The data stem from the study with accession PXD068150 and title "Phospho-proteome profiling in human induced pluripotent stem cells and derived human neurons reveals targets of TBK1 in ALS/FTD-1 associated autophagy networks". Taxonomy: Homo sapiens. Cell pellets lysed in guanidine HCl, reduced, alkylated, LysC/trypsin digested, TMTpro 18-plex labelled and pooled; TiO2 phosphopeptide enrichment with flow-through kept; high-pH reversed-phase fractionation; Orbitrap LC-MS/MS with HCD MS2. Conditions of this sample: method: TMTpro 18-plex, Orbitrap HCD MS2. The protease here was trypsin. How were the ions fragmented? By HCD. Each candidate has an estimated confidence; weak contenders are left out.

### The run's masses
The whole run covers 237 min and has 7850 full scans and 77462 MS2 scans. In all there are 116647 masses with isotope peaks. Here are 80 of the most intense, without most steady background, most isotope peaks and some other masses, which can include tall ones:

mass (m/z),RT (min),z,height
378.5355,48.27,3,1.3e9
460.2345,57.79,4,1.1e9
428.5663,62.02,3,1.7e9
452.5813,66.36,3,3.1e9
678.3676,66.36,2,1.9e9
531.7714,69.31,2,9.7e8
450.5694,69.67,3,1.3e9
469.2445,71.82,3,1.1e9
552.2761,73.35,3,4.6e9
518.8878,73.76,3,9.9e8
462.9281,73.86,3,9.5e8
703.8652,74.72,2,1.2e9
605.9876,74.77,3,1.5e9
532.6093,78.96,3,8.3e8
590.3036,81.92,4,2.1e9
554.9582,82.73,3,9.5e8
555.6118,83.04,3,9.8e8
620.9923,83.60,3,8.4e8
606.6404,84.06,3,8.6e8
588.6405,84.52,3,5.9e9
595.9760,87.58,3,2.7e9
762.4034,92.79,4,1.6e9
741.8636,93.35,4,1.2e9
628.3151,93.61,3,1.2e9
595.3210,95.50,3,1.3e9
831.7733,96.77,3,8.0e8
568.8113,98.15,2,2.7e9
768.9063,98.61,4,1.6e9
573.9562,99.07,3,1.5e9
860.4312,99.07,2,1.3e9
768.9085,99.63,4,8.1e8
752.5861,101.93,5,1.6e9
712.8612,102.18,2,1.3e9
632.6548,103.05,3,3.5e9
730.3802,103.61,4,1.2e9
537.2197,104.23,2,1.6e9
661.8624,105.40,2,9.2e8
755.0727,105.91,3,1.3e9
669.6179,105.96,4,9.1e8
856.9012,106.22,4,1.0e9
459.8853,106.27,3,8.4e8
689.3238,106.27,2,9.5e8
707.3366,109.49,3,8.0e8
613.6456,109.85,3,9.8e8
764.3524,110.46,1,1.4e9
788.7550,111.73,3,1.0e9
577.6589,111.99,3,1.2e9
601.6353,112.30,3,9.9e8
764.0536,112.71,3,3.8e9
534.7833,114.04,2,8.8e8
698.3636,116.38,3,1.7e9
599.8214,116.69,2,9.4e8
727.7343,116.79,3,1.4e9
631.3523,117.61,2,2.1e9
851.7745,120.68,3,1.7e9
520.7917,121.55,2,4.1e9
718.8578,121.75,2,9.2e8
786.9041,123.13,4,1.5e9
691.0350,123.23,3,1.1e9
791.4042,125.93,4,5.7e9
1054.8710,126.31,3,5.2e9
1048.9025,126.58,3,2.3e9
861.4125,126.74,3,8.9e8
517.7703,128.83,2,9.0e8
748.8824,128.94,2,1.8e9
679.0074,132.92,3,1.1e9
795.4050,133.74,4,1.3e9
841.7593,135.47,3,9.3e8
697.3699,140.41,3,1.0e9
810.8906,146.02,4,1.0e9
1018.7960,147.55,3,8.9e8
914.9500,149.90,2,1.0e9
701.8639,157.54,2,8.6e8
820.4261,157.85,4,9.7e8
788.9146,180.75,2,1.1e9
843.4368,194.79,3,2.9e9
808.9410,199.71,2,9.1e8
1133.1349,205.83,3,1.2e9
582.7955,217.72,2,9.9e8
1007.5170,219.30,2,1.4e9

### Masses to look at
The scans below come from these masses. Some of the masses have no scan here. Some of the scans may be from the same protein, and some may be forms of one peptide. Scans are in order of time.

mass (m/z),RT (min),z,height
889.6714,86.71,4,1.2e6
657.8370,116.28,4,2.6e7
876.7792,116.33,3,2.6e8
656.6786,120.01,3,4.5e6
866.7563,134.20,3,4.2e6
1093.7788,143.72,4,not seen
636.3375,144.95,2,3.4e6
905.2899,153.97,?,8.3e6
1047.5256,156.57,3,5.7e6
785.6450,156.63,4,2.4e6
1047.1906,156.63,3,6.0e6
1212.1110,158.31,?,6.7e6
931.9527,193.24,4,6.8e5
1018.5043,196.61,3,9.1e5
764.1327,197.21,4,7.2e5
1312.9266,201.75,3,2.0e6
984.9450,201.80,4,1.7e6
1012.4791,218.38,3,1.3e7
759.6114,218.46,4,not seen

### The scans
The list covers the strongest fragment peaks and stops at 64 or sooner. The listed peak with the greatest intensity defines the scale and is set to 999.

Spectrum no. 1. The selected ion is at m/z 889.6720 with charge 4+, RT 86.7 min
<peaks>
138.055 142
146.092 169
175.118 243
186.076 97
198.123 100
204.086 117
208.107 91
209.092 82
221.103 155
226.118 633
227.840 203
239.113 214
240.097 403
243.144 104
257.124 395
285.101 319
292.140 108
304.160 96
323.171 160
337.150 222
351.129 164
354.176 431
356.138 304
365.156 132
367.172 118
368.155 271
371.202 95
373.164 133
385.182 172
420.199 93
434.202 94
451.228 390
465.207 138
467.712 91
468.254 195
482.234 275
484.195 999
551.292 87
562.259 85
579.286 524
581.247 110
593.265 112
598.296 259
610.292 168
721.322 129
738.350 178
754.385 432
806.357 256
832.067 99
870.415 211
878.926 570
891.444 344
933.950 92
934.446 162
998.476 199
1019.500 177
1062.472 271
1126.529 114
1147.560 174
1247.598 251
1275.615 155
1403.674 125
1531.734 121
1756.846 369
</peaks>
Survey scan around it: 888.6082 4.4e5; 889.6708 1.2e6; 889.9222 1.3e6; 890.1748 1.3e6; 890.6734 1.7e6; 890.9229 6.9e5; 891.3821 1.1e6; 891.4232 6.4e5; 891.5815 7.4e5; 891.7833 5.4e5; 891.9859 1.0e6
Marked peaks: y1 +R (175.118), y2 +E (304.160), y3 +F (451.228), y3^2+ (226.118), y4 +F (598.296), y6 +GV (754.385), y7 +H (891.444), y8 +Q (1019.500), y9 +Q (1147.560), y10 +Q (1275.615), y11 +Q (1403.674), y12 +Q (1531.734), y14 +PQ (1756.846), y14^2+ (878.926), y20^2+ (1247.598), y20^3+ (832.067), b2 +M(ox)H (285.101), b3 +A (356.138), b4 +Q (484.195), b5 +P (581.247), b7 +PQ (806.357), b8^2+ +Q (467.712), b9 +Q (1062.472), y3-17 (434.202), y14-17^2+ (870.415), y15-18^2+ (933.950), y15-17^2+ (934.446), y16-17^2+ (998.476), y18-17^2+ (1126.529), b2-64 (221.103), b3-64 (292.140), b4-64 (420.199), internal-QQ (257.124), internal-QPP (323.171), internal-PQQ (354.176), internal-QQQ (385.182), internal-PQQQ (482.234), internal-PPQQQ (579.286), internal-PQQQQ (610.292), internal-PQQQQQ (738.350)
Proposed sequence: M(ox)HAQPPQQQPQQQQQPQQQQQQHGVFFER - 99%

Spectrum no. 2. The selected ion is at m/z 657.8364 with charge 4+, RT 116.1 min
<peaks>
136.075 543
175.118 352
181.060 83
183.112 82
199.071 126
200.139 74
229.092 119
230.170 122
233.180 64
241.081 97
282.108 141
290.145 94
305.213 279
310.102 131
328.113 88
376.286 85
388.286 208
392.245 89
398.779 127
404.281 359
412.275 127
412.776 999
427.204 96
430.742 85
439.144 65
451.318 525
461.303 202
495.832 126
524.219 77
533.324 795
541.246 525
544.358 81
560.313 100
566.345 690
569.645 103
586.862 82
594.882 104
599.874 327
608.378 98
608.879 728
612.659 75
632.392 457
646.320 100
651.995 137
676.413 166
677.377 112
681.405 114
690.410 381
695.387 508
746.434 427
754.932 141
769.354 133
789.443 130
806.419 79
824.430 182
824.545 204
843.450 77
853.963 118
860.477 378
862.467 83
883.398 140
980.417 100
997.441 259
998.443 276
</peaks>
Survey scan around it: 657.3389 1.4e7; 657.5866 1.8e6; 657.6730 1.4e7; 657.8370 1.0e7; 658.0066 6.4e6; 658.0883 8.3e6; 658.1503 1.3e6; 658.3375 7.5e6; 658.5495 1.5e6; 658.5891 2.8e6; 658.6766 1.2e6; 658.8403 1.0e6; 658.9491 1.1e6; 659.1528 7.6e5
Marked peaks: y1 +K(tmtpro) (451.318), y2 +D (566.345), y3 +E (695.387), y4 +E (824.430), b1 +(tmtpro)-S (392.245), b2 +K(tmtpro) (824.545), b2^2+ (412.776), b3^2+ +P (461.303), b6^2+ +PPT (608.879), b7^2+ +Y (690.410), b8^2+ +E (754.932), y3-18 (677.377), y4-18 (806.419), b6-18^2+ (599.874), b7-18^2+ (681.405), b9-98^2+ (789.443), b10-98^2+ (853.963), immonium Y (136.075), whole tag (305.213)
Proposed sequence: (tmtpro)-SK(tmtpro)PPPTYES(ph)EEEDK(tmtpro) - 90% / (tmtpro)-SK(tmtpro)PPPT(ph)YESEEEDK(tmtpro) - 5%

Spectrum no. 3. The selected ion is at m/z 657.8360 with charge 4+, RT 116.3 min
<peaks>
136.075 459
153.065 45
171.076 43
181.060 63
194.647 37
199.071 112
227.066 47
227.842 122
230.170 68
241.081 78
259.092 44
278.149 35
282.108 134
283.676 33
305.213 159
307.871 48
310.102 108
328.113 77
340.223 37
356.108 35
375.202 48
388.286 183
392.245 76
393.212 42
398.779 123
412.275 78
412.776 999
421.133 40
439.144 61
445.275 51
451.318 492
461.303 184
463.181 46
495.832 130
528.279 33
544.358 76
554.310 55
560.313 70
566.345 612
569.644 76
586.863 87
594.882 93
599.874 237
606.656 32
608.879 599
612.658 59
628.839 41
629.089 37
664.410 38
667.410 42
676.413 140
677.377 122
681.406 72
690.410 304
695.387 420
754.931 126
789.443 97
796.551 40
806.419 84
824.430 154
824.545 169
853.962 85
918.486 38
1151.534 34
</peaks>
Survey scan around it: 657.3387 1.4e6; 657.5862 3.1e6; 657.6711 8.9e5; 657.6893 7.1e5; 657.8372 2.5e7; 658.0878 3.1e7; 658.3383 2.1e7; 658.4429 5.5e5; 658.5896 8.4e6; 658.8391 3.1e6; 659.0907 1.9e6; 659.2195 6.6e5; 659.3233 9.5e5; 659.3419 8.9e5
The same precursor as scan 2 and at about the same time. Recurring here: that scan's b3^2+, b6^2+, b7^2+, b8^2+, y1, y2, y3 and y4.
Marked peaks: y1 +K(tmtpro) (451.318), y2 +D (566.345), y2^2+ (283.676), y3 +E (695.387), y4 +E (824.430), b1 +(tmtpro)-S (392.245), b2 +K(tmtpro) (824.545), b2^2+ (412.776), b3^2+ +P (461.303), b6^2+ +PPT (608.879), b7^2+ +Y (690.410), b8^2+ +E (754.931), y3-18 (677.377), y4-18 (806.419), y7-98 (1151.534), b6-18^2+ (599.874), b7-18^2+ (681.406), b9-98^2+ (789.443), b10-98^2+ (853.962), b11-98^2+ (918.486), a2 (796.551), internal-EE-18 (241.081), internal-EE (259.092), internal-PPPT (393.212), immonium Y (136.075), whole tag (305.213)
Proposed sequence: (tmtpro)-SK(tmtpro)PPPTYES(ph)EEEDK(tmtpro) - 85% / (tmtpro)-SK(tmtpro)PPPT(ph)YESEEEDK(tmtpro) - 15%

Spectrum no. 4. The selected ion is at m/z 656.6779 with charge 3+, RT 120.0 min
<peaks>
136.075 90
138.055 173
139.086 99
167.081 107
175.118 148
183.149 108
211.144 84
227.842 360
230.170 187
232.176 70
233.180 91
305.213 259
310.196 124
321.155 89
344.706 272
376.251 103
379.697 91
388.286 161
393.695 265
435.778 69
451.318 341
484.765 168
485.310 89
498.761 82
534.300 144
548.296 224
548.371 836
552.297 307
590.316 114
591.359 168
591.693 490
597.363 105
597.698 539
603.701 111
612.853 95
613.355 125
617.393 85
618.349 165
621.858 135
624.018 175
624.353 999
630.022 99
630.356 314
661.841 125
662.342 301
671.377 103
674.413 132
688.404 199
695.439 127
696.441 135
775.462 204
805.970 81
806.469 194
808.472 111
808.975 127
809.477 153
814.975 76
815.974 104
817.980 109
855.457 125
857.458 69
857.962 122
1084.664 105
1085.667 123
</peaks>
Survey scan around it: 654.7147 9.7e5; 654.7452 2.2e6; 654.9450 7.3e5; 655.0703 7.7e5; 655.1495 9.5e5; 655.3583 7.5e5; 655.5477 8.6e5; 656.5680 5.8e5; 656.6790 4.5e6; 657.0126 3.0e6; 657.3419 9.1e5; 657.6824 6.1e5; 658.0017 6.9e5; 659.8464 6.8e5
Marked peaks: y1 +K(tmtpro) (451.318), y2 +P (548.371), b1 +(tmtpro)-A (376.251), b3^2+ +SR (310.196), b4^2+ +S(ph) (393.695), b6^2+ +PL (498.761), b7^2+ +V (548.296), y3-98 (617.393), y4-98 (674.413), y5-98 (775.462), y8-98 (1084.664), b4-98 (688.404), b4-98^2+ (344.706), b10-98^2+ (661.841), precursor-98^3+ (624.018), whole tag (305.213), y8-98 13C (1085.667)
Proposed sequence: (tmtpro)-ASRS(ph)PLVTGS(ph)PK(tmtpro) - 95%

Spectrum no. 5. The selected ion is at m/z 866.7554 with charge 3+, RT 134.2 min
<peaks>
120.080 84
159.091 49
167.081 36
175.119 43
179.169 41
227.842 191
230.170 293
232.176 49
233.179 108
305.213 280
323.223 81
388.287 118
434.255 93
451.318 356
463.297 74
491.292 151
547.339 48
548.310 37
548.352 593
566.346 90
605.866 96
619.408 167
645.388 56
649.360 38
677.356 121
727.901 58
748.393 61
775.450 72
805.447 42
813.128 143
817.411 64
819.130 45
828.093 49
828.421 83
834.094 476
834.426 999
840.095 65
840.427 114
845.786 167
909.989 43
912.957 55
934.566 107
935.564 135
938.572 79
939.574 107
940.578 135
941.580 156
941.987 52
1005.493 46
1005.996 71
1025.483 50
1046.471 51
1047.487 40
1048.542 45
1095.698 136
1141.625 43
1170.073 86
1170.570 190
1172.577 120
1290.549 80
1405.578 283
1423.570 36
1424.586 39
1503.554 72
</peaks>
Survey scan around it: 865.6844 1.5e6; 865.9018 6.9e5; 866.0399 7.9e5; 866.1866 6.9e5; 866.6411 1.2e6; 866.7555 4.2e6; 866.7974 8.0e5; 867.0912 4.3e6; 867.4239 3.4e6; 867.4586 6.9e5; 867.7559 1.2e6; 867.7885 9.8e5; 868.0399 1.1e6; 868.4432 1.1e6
Marked peaks: y1 +K(tmtpro) (451.318), y2 +D (566.346), y4 +PK(tmtpro) (1095.698), y4^2+ (548.352), y5^2+ +D (605.866), y7^2+ +ED (727.901), b1 +(tmtpro)-W (491.292), b2 +G (548.310), b3 +E (677.356), b4 +A (748.393), b10 (1503.554), y13-98^2+ (1005.493), b5-98 (817.411), b9-98 (1290.549), b10-98 (1405.578), b13-98^2+ (1025.483), a1 (463.297), a3 (649.360), precursor-98^3+ (834.094), internal-DPK(tmtpro) (645.388), immonium W (159.091), whole tag (305.213), precursor-98^3+ 13C (834.426), y13-98^2+ 13C (1005.996)
Proposed sequence: (tmtpro)-WGEAS(ph)NDEDDPK(tmtpro)DK(tmtpro) - 99%

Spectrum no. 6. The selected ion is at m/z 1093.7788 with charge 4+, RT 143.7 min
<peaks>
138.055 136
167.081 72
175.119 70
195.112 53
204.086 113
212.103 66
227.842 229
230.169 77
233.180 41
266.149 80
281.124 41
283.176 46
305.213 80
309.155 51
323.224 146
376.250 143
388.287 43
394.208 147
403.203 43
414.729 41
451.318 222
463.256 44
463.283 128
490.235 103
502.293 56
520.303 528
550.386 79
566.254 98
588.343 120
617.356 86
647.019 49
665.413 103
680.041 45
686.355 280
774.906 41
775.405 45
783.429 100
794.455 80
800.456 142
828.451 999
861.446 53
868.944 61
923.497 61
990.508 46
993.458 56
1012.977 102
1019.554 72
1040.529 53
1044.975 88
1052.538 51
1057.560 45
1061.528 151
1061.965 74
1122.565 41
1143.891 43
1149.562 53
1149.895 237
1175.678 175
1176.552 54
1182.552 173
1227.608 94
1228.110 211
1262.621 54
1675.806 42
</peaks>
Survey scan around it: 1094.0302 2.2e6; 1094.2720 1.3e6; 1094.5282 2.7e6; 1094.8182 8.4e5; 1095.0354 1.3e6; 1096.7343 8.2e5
Marked peaks: y1 +R (175.119), y5 (403.203), y6 +S (490.235), y8 +PV (686.355), y10 +GK(tmtpro) (1175.678), y10^2+ (588.343), y14^2+ (774.906), y16^2+ +ST (868.944), y19^2+ +TLE (1040.529), y22^2+ +PNY (1227.608), b1 +(tmtpro)-A (376.250), b2 +S (463.283), b3 +G (520.303), b4 +P (617.356), b6 +PN (828.451), b3-18 (502.293), a6 (800.456), internal-PP (195.112), internal-PN (212.103), internal-PPA (266.149), internal-PPN (309.155), internal-PPAQ (394.208), internal-PPAQGD (566.254), whole tag (305.213), y14^2+ 13C (775.405), y22^2+ 13C (1228.110)
Proposed sequence: (tmtpro)-ASGPPNPPAQGDGTSLS(ph)PNYTLESTSGNDGK(tmtpro)PVSGGGGR - 65% / (tmtpro)-ASGPPNPPAQGDGTS(ph)LSPNYTLESTSGNDGK(tmtpro)PVSGGGGR - 15% / (tmtpro)-ASGPPNPPAQGDGT(ph)SLSPNYTLESTSGNDGK(tmtpro)PVSGGGGR - 10%

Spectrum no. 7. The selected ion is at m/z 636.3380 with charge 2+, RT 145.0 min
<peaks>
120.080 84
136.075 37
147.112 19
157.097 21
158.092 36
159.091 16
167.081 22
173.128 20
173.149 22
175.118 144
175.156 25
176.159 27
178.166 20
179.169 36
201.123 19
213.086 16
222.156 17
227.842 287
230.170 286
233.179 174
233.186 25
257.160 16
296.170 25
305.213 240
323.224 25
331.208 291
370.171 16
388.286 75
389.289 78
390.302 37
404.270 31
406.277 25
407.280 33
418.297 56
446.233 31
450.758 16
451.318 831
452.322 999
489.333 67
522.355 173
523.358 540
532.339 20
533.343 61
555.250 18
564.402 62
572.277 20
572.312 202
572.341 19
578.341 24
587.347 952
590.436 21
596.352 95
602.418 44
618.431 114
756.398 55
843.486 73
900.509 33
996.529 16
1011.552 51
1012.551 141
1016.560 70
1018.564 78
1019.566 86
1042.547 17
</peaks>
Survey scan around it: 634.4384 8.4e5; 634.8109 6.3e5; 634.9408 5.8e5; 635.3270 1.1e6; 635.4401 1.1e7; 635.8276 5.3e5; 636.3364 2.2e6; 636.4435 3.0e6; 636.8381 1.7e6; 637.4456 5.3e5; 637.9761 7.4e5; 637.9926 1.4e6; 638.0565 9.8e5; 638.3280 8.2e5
Marked peaks: y1 +R (175.118), y3 +GV (331.208), y4 +D (446.233), b1 +(tmtpro)-L (418.297), b2 +A (489.333), b3 +L (602.418), y1-17 (158.092), y2-17 (257.160), y6-98 (572.277), y8-98 (756.398), b6-98 (843.486), b7-98 (900.509), a1 (390.302), precursor-98^2+ (587.347), whole tag (305.213)
Proposed sequence: (tmtpro)-LALGS(ph)DGVR - 95%

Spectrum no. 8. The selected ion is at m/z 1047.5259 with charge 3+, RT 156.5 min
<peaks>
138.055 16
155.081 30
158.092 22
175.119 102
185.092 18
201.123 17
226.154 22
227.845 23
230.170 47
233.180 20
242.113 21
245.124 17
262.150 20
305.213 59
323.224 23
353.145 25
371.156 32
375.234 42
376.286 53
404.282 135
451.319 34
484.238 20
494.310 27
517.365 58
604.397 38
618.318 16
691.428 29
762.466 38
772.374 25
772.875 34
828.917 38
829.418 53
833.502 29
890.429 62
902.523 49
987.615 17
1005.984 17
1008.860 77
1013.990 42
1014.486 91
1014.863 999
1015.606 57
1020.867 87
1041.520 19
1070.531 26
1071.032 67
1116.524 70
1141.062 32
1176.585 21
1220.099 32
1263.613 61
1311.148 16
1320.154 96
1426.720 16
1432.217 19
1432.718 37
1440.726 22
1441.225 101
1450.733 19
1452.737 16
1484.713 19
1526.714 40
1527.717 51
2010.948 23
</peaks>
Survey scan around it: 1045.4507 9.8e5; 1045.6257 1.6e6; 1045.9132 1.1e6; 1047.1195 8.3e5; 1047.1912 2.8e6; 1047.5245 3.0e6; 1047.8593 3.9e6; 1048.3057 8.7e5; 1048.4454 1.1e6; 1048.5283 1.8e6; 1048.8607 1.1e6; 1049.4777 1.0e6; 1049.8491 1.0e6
Marked peaks: y1 +R (175.119), y2 +S (262.150), y3 +L (375.234), y6 +GGE (618.318), y9 +GSQ (890.429), y11 +PE (1116.524), y15^2+ (772.374), y16^2+ +L (828.917), y20^2+ (1013.990), y21^2+ +L (1070.531), b1 +(tmtpro)-V (404.282), b2 +L (517.365), b3 +S (604.397), b4 +S (691.428), b5 +A (762.466), b6 +A (833.502), y1-17 (158.092), y2-17 (245.124), y15-17 (1526.714), b7-98 (902.523), b8-98 (1015.606), a1 (376.286), precursor-17^3+ (1041.520), internal-PGS (242.113), internal-PGSE (371.156), internal-PGSEL (484.238), whole tag (305.213), y15^2+ 13C (772.875), y16^2+ 13C (829.418), y20^2+ 13C (1014.486), y21^2+ 13C (1071.032), y15-17 13C (1527.717)
Proposed sequence: (tmtpro)-VLSSAAS(ph)LPGSELPSSRPEGSQGGELSR isolated at M+1 - 99%

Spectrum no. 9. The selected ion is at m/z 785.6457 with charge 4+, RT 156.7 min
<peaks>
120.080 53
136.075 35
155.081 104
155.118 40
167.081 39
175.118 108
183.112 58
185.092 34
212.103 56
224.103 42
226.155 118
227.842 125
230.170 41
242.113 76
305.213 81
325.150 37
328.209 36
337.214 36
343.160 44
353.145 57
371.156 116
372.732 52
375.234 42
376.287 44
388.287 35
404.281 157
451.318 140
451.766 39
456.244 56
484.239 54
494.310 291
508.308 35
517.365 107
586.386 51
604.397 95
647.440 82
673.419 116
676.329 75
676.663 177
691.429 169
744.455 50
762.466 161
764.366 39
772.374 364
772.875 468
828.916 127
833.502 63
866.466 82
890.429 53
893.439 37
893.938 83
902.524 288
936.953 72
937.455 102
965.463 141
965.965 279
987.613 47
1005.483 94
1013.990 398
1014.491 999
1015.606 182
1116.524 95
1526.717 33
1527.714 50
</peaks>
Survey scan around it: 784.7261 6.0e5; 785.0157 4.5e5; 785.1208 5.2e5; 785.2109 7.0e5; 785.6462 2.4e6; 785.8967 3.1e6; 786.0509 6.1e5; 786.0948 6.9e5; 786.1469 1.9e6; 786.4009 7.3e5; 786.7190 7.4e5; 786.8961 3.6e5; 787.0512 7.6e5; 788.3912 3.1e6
Marked peaks: y1 +R (175.118), y3 +LS (375.234), y9 (890.429), y11 +PE (1116.524), y15^2+ (772.374), y16^2+ +L (828.916), y17^2+ +E (893.439), y18^2+ +S (936.953), y19^2+ +G (965.463), y20^2+ +P (1013.990), y20^3+ (676.329), b1 +(tmtpro)-V (404.281), b2 +L (517.365), b3 +S (604.397), b4 +S (691.429), b5 +A (762.466), b6 +A (833.502), y15-17 (1526.717), y20-17^2+ (1005.483), b3-18 (586.386), b4-18 (673.419), b5-18 (744.455), b7-98 (902.524), b8-98 (1015.606), a1 (376.287), internal-PG (155.081), internal-PS-18 (167.081), internal-PS (185.092), internal-PGS-18 (224.103), internal-PGS (242.113), internal-PGSE (371.156), internal-PGSEL (484.239), whole tag (305.213), y20^3+ 13C (676.663), y15^2+ 13C (772.875), y18^2+ 13C (937.455), y19^2+ 13C (965.965), y15-17 13C (1527.714)
Proposed sequence: (tmtpro)-VLSSAAS(ph)LPGSELPSSRPEGSQGGELSR - 99%

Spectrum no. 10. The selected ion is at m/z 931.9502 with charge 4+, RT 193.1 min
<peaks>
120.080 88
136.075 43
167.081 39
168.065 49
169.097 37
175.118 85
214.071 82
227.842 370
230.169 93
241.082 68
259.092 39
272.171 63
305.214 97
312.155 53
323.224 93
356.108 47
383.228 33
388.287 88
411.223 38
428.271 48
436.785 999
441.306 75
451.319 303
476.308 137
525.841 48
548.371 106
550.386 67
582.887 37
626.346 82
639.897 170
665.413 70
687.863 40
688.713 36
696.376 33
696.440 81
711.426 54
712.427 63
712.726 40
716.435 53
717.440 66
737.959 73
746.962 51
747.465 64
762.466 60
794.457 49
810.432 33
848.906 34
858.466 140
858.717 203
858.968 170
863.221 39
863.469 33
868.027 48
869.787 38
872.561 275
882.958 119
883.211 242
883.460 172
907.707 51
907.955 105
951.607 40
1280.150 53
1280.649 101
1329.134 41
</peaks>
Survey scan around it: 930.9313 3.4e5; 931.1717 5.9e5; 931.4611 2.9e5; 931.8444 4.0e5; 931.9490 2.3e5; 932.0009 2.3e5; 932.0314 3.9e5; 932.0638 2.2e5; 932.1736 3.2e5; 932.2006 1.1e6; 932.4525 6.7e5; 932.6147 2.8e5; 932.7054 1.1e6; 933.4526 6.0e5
Marked peaks: y1 +R (175.118), y5 (872.561), y5^2+ (436.785), y9^2+ (687.863), b3 +(tmtpro)-K(tmtpro)VD (951.607), b3^2+ (476.308), b4^2+ +V (525.841), b6^2+ +ID (639.897), b7^2+ +L (696.440), b8^2+ +T (746.962), b10^2+ +IE (868.027), y5-17^2+ (428.271), b8-18^2+ (737.959), whole tag (305.214), b8^2+ 13C (747.465)
Proposed sequence: (tmtpro)-K(tmtpro)VDVIDLTIES(ph)S(ph)S(ph)DEEEDPPAK(tmtpro)R - 65% / (tmtpro)-K(tmtpro)VDVIDLT(ph)IES(ph)S(ph)SDEEEDPPAK(tmtpro)R - 5% / (tmtpro)-K(tmtpro)VDVIDLT(ph)IES(ph)SS(ph)DEEEDPPAK(tmtpro)R - 5% / (tmtpro)-K(tmtpro)VDVIDLT(ph)IESS(ph)S(ph)DEEEDPPAK(tmtpro)R - 5%

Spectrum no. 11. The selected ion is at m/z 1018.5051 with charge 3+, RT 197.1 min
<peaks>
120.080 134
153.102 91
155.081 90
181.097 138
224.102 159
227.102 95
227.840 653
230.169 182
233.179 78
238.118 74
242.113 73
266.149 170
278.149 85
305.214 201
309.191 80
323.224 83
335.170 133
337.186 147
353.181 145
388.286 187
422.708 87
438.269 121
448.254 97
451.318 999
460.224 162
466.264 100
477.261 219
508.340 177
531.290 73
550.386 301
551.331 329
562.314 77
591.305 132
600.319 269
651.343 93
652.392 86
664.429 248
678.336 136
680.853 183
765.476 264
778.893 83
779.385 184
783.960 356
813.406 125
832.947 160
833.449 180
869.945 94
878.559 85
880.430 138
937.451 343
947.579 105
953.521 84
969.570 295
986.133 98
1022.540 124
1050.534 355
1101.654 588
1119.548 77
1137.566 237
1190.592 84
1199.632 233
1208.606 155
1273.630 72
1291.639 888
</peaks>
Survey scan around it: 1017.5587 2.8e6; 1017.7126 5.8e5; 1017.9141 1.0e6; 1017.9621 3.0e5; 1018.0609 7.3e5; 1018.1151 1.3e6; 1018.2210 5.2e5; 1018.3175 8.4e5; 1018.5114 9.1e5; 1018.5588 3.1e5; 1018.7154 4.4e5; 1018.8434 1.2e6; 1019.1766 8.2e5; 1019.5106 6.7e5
Marked peaks: y1 +K(tmtpro) (451.318), y2 +V (550.386), y3 +N (664.429), y4 +T (765.476), y5 +L (878.559), y8 +PGS(ph) (1199.632), y8^2+ (600.319), y13^2+ (832.947), b2 +(tmtpro)-GD (477.261), b4 +GG (591.305), b5 +S (678.336), b6 +T (779.385), b7 +T (880.430), b8 +G (937.451), b9 +L (1050.534), b10 +S (1137.566), b11 +A (1208.606), y6-98 (947.579), y8-98 (1101.654), y8-98^2+ (551.331), y13-98^2+ (783.960), b10-18 (1119.548), b11-18 (1190.592), b12-98 (1291.639), a9 (1022.540), internal-PG (155.081), internal-PPA (266.149), internal-PPAS (353.181), internal-PPASL (466.264), whole tag (305.214), y13^2+ 13C (833.449)
Proposed sequence: (tmtpro)-GDGGSTTGLSAT(ph)PPASLPGS(ph)LTNVK(tmtpro) - 98%

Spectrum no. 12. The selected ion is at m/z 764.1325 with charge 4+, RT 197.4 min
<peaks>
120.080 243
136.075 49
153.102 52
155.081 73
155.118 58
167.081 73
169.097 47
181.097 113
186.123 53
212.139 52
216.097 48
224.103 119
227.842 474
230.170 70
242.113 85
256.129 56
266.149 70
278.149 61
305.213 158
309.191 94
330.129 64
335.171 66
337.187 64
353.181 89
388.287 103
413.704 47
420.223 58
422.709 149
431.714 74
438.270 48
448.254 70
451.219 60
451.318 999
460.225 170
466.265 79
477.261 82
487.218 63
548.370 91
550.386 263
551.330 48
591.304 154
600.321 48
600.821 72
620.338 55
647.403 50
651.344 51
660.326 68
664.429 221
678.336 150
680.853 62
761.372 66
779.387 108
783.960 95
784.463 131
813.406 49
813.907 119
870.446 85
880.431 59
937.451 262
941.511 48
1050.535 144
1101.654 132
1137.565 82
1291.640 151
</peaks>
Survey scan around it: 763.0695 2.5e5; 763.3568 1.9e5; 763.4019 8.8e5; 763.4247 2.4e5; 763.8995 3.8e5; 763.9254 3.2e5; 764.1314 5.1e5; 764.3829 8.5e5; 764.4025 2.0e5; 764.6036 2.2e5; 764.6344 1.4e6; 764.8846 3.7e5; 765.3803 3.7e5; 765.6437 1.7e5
Same neutral mass as scan 11, at another charge and at about the same time. The peaks in common include that scan's b7, b8, b9, b10, y1, y2, y3 and y8^2+.
Marked peaks: y1 +K(tmtpro) (451.318), y2 +V (550.386), y3 +N (664.429), y8^2+ (600.321), b2 +(tmtpro)-GD (477.261), b4 +GG (591.304), b5 +S (678.336), b6 +T (779.387), b7 +T (880.431), b8 +G (937.451), b9 +L (1050.535), b10 +S (1137.565), y3-17 (647.403), y8-98 (1101.654), y8-98^2+ (551.330), y13-98^2+ (783.960), b5-18 (660.326), b6-18 (761.372), b12-98 (1291.640), internal-PG (155.081), internal-PA (169.097), internal-TN (216.097), internal-PAS (256.129), internal-PPA (266.149), internal-PPAS (353.181), internal-PPASL (466.265), whole tag (305.213), y13-98^2+ 13C (784.463)
Proposed sequence: (tmtpro)-GDGGSTTGLSAT(ph)PPASLPGS(ph)LTNVK(tmtpro) - 75% / (tmtpro)-GDGGSTTGLSAT(ph)PPASLPGSLT(ph)NVK(tmtpro) - 15%

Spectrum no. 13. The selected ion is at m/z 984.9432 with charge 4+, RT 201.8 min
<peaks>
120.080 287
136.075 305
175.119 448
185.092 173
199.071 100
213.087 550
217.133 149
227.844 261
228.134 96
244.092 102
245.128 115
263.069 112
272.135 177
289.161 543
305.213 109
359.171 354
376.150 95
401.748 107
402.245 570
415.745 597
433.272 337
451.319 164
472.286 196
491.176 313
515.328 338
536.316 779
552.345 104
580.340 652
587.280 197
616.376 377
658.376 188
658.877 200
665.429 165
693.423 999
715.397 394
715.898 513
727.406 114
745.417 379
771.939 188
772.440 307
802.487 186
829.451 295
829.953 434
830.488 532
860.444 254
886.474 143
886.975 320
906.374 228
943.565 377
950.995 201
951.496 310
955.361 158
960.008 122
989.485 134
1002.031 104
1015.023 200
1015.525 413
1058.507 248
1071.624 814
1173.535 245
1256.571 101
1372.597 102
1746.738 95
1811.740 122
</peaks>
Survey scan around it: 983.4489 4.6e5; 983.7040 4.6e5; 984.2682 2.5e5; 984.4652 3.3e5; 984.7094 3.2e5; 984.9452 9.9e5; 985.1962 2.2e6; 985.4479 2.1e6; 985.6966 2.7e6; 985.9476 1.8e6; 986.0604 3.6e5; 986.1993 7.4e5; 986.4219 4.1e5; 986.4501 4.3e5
Marked peaks: y1 +R (175.119), y2 +N (289.161), y3 +L (402.245), y4 +L (515.328), y5 +T (616.376), y6 +E (745.417), y7 +D (860.444), y8 +E (989.485), b1 +(tmtpro)-Q (433.272), b2 +F (580.340), b3 +I (693.423), b4 +H (830.488), b4^2+ (415.745), b5 +I (943.565), b5^2+ (472.286), b6 +Q (1071.624), b6^2+ (536.316), b8^2+ +PF (658.376), b9^2+ +N (715.397), b10^2+ +L (771.939), b11^2+ +D (829.451), b12^2+ +N (886.474), b13^2+ +E (950.995), b14^2+ +Q (1015.023), y2-17 (272.135), y6-18 (727.406), y9-98 (1058.507), y10-98 (1173.535), a2 (552.345), a3 (665.429), a4 (802.487), internal-PD-28 (185.092), internal-PD (213.087), internal-PF-28 (217.133), internal-NL (228.134), internal-NE (244.092), internal-PF (245.128), internal-DM(ox) (263.069), internal-PFN (359.171), internal-PDY (376.150), internal-PDYD (491.176), internal-PFNLD (587.280), immonium F (120.080), immonium Y (136.075), whole tag (305.213), b8^2+ 13C (658.877), b9^2+ 13C (715.898), b10^2+ 13C (772.440), b11^2+ 13C (829.953), b13^2+ 13C (951.496), b14^2+ 13C (1015.525)
Proposed sequence: (tmtpro)-QFIHIQPFNLDNEQPDYDM(ox)DS(ph)EDETLLNR - 99%

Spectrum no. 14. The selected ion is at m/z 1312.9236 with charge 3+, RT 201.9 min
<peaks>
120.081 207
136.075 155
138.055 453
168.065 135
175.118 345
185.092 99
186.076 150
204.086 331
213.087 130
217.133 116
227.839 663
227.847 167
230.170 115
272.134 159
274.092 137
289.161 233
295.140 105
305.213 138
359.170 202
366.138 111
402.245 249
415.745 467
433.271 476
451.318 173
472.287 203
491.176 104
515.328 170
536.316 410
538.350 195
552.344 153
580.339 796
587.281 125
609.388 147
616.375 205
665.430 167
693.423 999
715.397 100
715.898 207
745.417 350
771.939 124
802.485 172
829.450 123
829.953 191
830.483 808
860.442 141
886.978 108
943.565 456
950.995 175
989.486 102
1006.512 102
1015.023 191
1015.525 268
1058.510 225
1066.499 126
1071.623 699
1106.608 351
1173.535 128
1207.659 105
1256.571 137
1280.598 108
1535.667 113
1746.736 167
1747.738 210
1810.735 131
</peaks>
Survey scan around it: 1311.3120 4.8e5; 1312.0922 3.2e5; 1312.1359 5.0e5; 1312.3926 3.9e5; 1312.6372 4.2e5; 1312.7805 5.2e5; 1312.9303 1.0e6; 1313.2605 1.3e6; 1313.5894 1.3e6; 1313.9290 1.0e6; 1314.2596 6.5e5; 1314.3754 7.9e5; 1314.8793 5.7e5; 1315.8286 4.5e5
Same neutral mass as scan 13, in a different charge state and at about the same time. Recurring here: that scan's y1, y2, y3, y4, y5, y6, y7 and y8.
Marked peaks: y1 +R (175.118), y2 +N (289.161), y3 +L (402.245), y4 +L (515.328), y5 +T (616.375), y6 +E (745.417), y7 +D (860.442), y8 +E (989.486), b1 +(tmtpro)-Q (433.271), b2 +F (580.339), b3 +I (693.423), b4 +H (830.483), b4^2+ (415.745), b5 +I (943.565), b5^2+ (472.287), b6 +Q (1071.623), b6^2+ (536.316), b9^2+ +PFN (715.397), b10^2+ +L (771.939), b11^2+ +D (829.450), b13^2+ +NE (950.995), b14^2+ +Q (1015.023), y2-17 (272.134), y9-98 (1058.510), y10-98 (1173.535), y15-98 (1810.735), b14-17^2+ (1006.512), a2 (552.344), a3 (665.430), a4 (802.485), internal-PD-28 (185.092), internal-PD (213.087), internal-PFN (359.170), internal-PDYD (491.176), internal-PFNLD (587.281), immonium F (120.081), immonium Y (136.075), whole tag (305.213), b11^2+ 13C (829.953), b14^2+ 13C (1015.525)
Proposed sequence: (tmtpro)-QFIHIQPFNLDNEQPDYDM(ox)DS(ph)EDETLLNR - 99%

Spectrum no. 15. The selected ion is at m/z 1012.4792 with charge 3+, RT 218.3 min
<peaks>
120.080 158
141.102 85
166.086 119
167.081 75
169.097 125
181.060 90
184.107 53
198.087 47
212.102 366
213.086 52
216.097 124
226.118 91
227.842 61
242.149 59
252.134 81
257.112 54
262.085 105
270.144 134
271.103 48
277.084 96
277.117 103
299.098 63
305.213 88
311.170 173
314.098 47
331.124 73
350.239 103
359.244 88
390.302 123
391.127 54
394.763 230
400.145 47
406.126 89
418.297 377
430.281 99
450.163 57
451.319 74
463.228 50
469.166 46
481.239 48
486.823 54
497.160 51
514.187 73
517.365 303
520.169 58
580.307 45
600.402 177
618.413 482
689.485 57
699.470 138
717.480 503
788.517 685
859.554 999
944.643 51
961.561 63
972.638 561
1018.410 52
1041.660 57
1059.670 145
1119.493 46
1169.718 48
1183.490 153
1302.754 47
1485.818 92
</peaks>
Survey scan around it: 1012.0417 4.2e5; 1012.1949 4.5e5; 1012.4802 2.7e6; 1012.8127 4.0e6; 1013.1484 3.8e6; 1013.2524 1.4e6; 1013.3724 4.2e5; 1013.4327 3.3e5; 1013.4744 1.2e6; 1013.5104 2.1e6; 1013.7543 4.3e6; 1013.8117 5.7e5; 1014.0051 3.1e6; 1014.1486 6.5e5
Marked peaks: y1 +F (166.086), y10 (1183.490), b1 +(tmtpro)-I (418.297), b2 +V (517.365), b3 +T (618.413), b4 +V (717.480), b5 +A (788.517), b6 +A (859.554), b7 +I (972.638), b8 +S (1059.670), b10 +QD (1302.754), y2-18 (277.117), y10-64 (1119.493), b3-18 (600.402), b4-18 (699.470), b8-18 (1041.660), b9-18 (1169.718), b12-18 (1485.818), a1 (390.302), a4 (689.485), a7 (944.643), internal-PA-28 (141.102), internal-PA (169.097), internal-NP-28 (184.107), internal-SQ-18 (198.087), internal-NP (212.102), internal-SQ (216.097), internal-VAA (242.149), internal-NM(ox) (262.085), internal-M(ox)E (277.084), internal-PNV (311.170), internal-SQD (331.124), internal-NM(ox)E (391.127), internal-M(ox)EE (406.126), internal-STNM(ox) (450.163), internal-NM(ox)EE (520.169), immonium F (120.080), whole tag (305.213)
Proposed sequence: (tmtpro)-IVTVAAISQDSNPAT(ph)PNVSTNM(ox)EEF - 50% / (tmtpro)-IVTVAAISQDS(ph)NPATPNVSTNM(ox)EEF - 35%

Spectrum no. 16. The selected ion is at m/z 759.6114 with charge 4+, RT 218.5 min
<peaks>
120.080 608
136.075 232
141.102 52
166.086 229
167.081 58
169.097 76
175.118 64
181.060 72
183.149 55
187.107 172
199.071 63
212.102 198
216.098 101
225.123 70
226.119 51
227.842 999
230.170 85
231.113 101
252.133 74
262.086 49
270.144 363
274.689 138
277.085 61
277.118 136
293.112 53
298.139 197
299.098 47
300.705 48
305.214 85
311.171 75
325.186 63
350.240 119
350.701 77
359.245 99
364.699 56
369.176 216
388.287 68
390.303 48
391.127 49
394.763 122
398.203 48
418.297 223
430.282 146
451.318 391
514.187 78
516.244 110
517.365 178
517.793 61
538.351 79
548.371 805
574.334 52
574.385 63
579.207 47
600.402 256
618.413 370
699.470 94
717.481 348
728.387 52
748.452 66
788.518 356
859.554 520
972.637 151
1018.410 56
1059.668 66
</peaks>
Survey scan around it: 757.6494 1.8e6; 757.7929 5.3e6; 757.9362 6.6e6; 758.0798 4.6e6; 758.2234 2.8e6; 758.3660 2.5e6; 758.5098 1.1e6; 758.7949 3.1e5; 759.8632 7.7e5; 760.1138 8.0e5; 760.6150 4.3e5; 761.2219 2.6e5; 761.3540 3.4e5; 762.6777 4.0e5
Marked peaks: y1 +F (166.086), b1 +(tmtpro)-I (418.297), b2 +V (517.365), b3 +T (618.413), b4 +V (717.481), b5 +A (788.518), b6 +A (859.554), b7 +I (972.637), b8 +S (1059.668), y2-18 (277.118), b3-18 (600.402), b4-18 (699.470), a1 (390.303), internal-PNV (311.171), internal-NM(ox)E (391.127), internal-PNVS (398.203), immonium F (120.080), whole tag (305.214)
Proposed sequence: (tmtpro)-IVTVAAISQDSNPAT(ph)PNVSTNM(ox)EEF - 35% / (tmtpro)-IVTVAAISQDSNPATPNVS(ph)TNM(ox)EEF - 20% / (tmtpro)-IVTVAAISQDS(ph)NPATPNVSTNM(ox)EEF - 15% / (tmtpro)-IVTVAAISQDSNPATPNVST(ph)NM(ox)EEF - 10%

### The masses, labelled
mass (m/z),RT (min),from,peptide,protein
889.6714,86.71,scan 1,M(ox)HAQPPQQQPQQQQQPQQQQQQHGVFFER,MN1
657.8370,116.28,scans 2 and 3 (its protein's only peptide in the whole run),(tmtpro)-SK(tmtpro)PPPTYES(ph)EEEDK(tmtpro) (site uncertain),BRD4 (rests on one peptide)
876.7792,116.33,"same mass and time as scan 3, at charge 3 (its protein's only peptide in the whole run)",(tmtpro)-SK(tmtpro)PPPTYES(ph)EEEDK(tmtpro) (site uncertain),BRD4 (rests on one peptide)
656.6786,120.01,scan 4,(tmtpro)-ASRS(ph)PLVTGS(ph)PK(tmtpro),MN1
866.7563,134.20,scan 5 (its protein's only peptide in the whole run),(tmtpro)-WGEAS(ph)NDEDDPK(tmtpro)DK(tmtpro),SNAPC4 (rests on one peptide)
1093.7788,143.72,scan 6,(tmtpro)-ASGPPNPPAQGDGTSLS(ph)PNYTLESTSGNDGK(tmtpro)PVSGGGGR (site uncertain),MN1
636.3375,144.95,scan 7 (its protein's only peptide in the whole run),(tmtpro)-LALGS(ph)DGVR,MYO1C (rests on one peptide)
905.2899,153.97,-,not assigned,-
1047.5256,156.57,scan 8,(tmtpro)-VLSSAAS(ph)LPGSELPSSRPEGSQGGELSR isolated at M+1,SEC16A
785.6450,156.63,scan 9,(tmtpro)-VLSSAAS(ph)LPGSELPSSRPEGSQGGELSR,SEC16A
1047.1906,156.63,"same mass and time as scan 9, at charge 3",(tmtpro)-VLSSAAS(ph)LPGSELPSSRPEGSQGGELSR,SEC16A
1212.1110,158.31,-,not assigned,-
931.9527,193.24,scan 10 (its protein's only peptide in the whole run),(tmtpro)-K(tmtpro)VDVIDLTIES(ph)S(ph)S(ph)DEEEDPPAK(tmtpro)R (site uncertain),PIAS2 (rests on one peptide)
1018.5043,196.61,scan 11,(tmtpro)-GDGGSTTGLSAT(ph)PPASLPGS(ph)LTNVK(tmtpro),BRAF
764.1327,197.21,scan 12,(tmtpro)-GDGGSTTGLSAT(ph)PPASLPGS(ph)LTNVK(tmtpro) (site uncertain),BRAF
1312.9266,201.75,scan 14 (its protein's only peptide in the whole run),(tmtpro)-QFIHIQPFNLDNEQPDYDM(ox)DS(ph)EDETLLNR,EPC2 (rests on one peptide)
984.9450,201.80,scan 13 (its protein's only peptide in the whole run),(tmtpro)-QFIHIQPFNLDNEQPDYDM(ox)DS(ph)EDETLLNR,EPC2 (rests on one peptide)
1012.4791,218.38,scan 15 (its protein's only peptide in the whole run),(tmtpro)-IVTVAAISQDSNPAT(ph)PNVSTNM(ox)EEF (site uncertain),SP4 (rests on one peptide)
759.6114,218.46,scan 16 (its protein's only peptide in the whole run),(tmtpro)-IVTVAAISQDSNPAT(ph)PNVSTNM(ox)EEF (site uncertain),SP4 (rests on one peptide)

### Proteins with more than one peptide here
- Scans 1, 4 and 6: 3 peptides of Transcriptional activator MN1 (MN1, Q10571). These scans cover residues 288-316, 903-941 and 1072-1083 of its 1320 residues.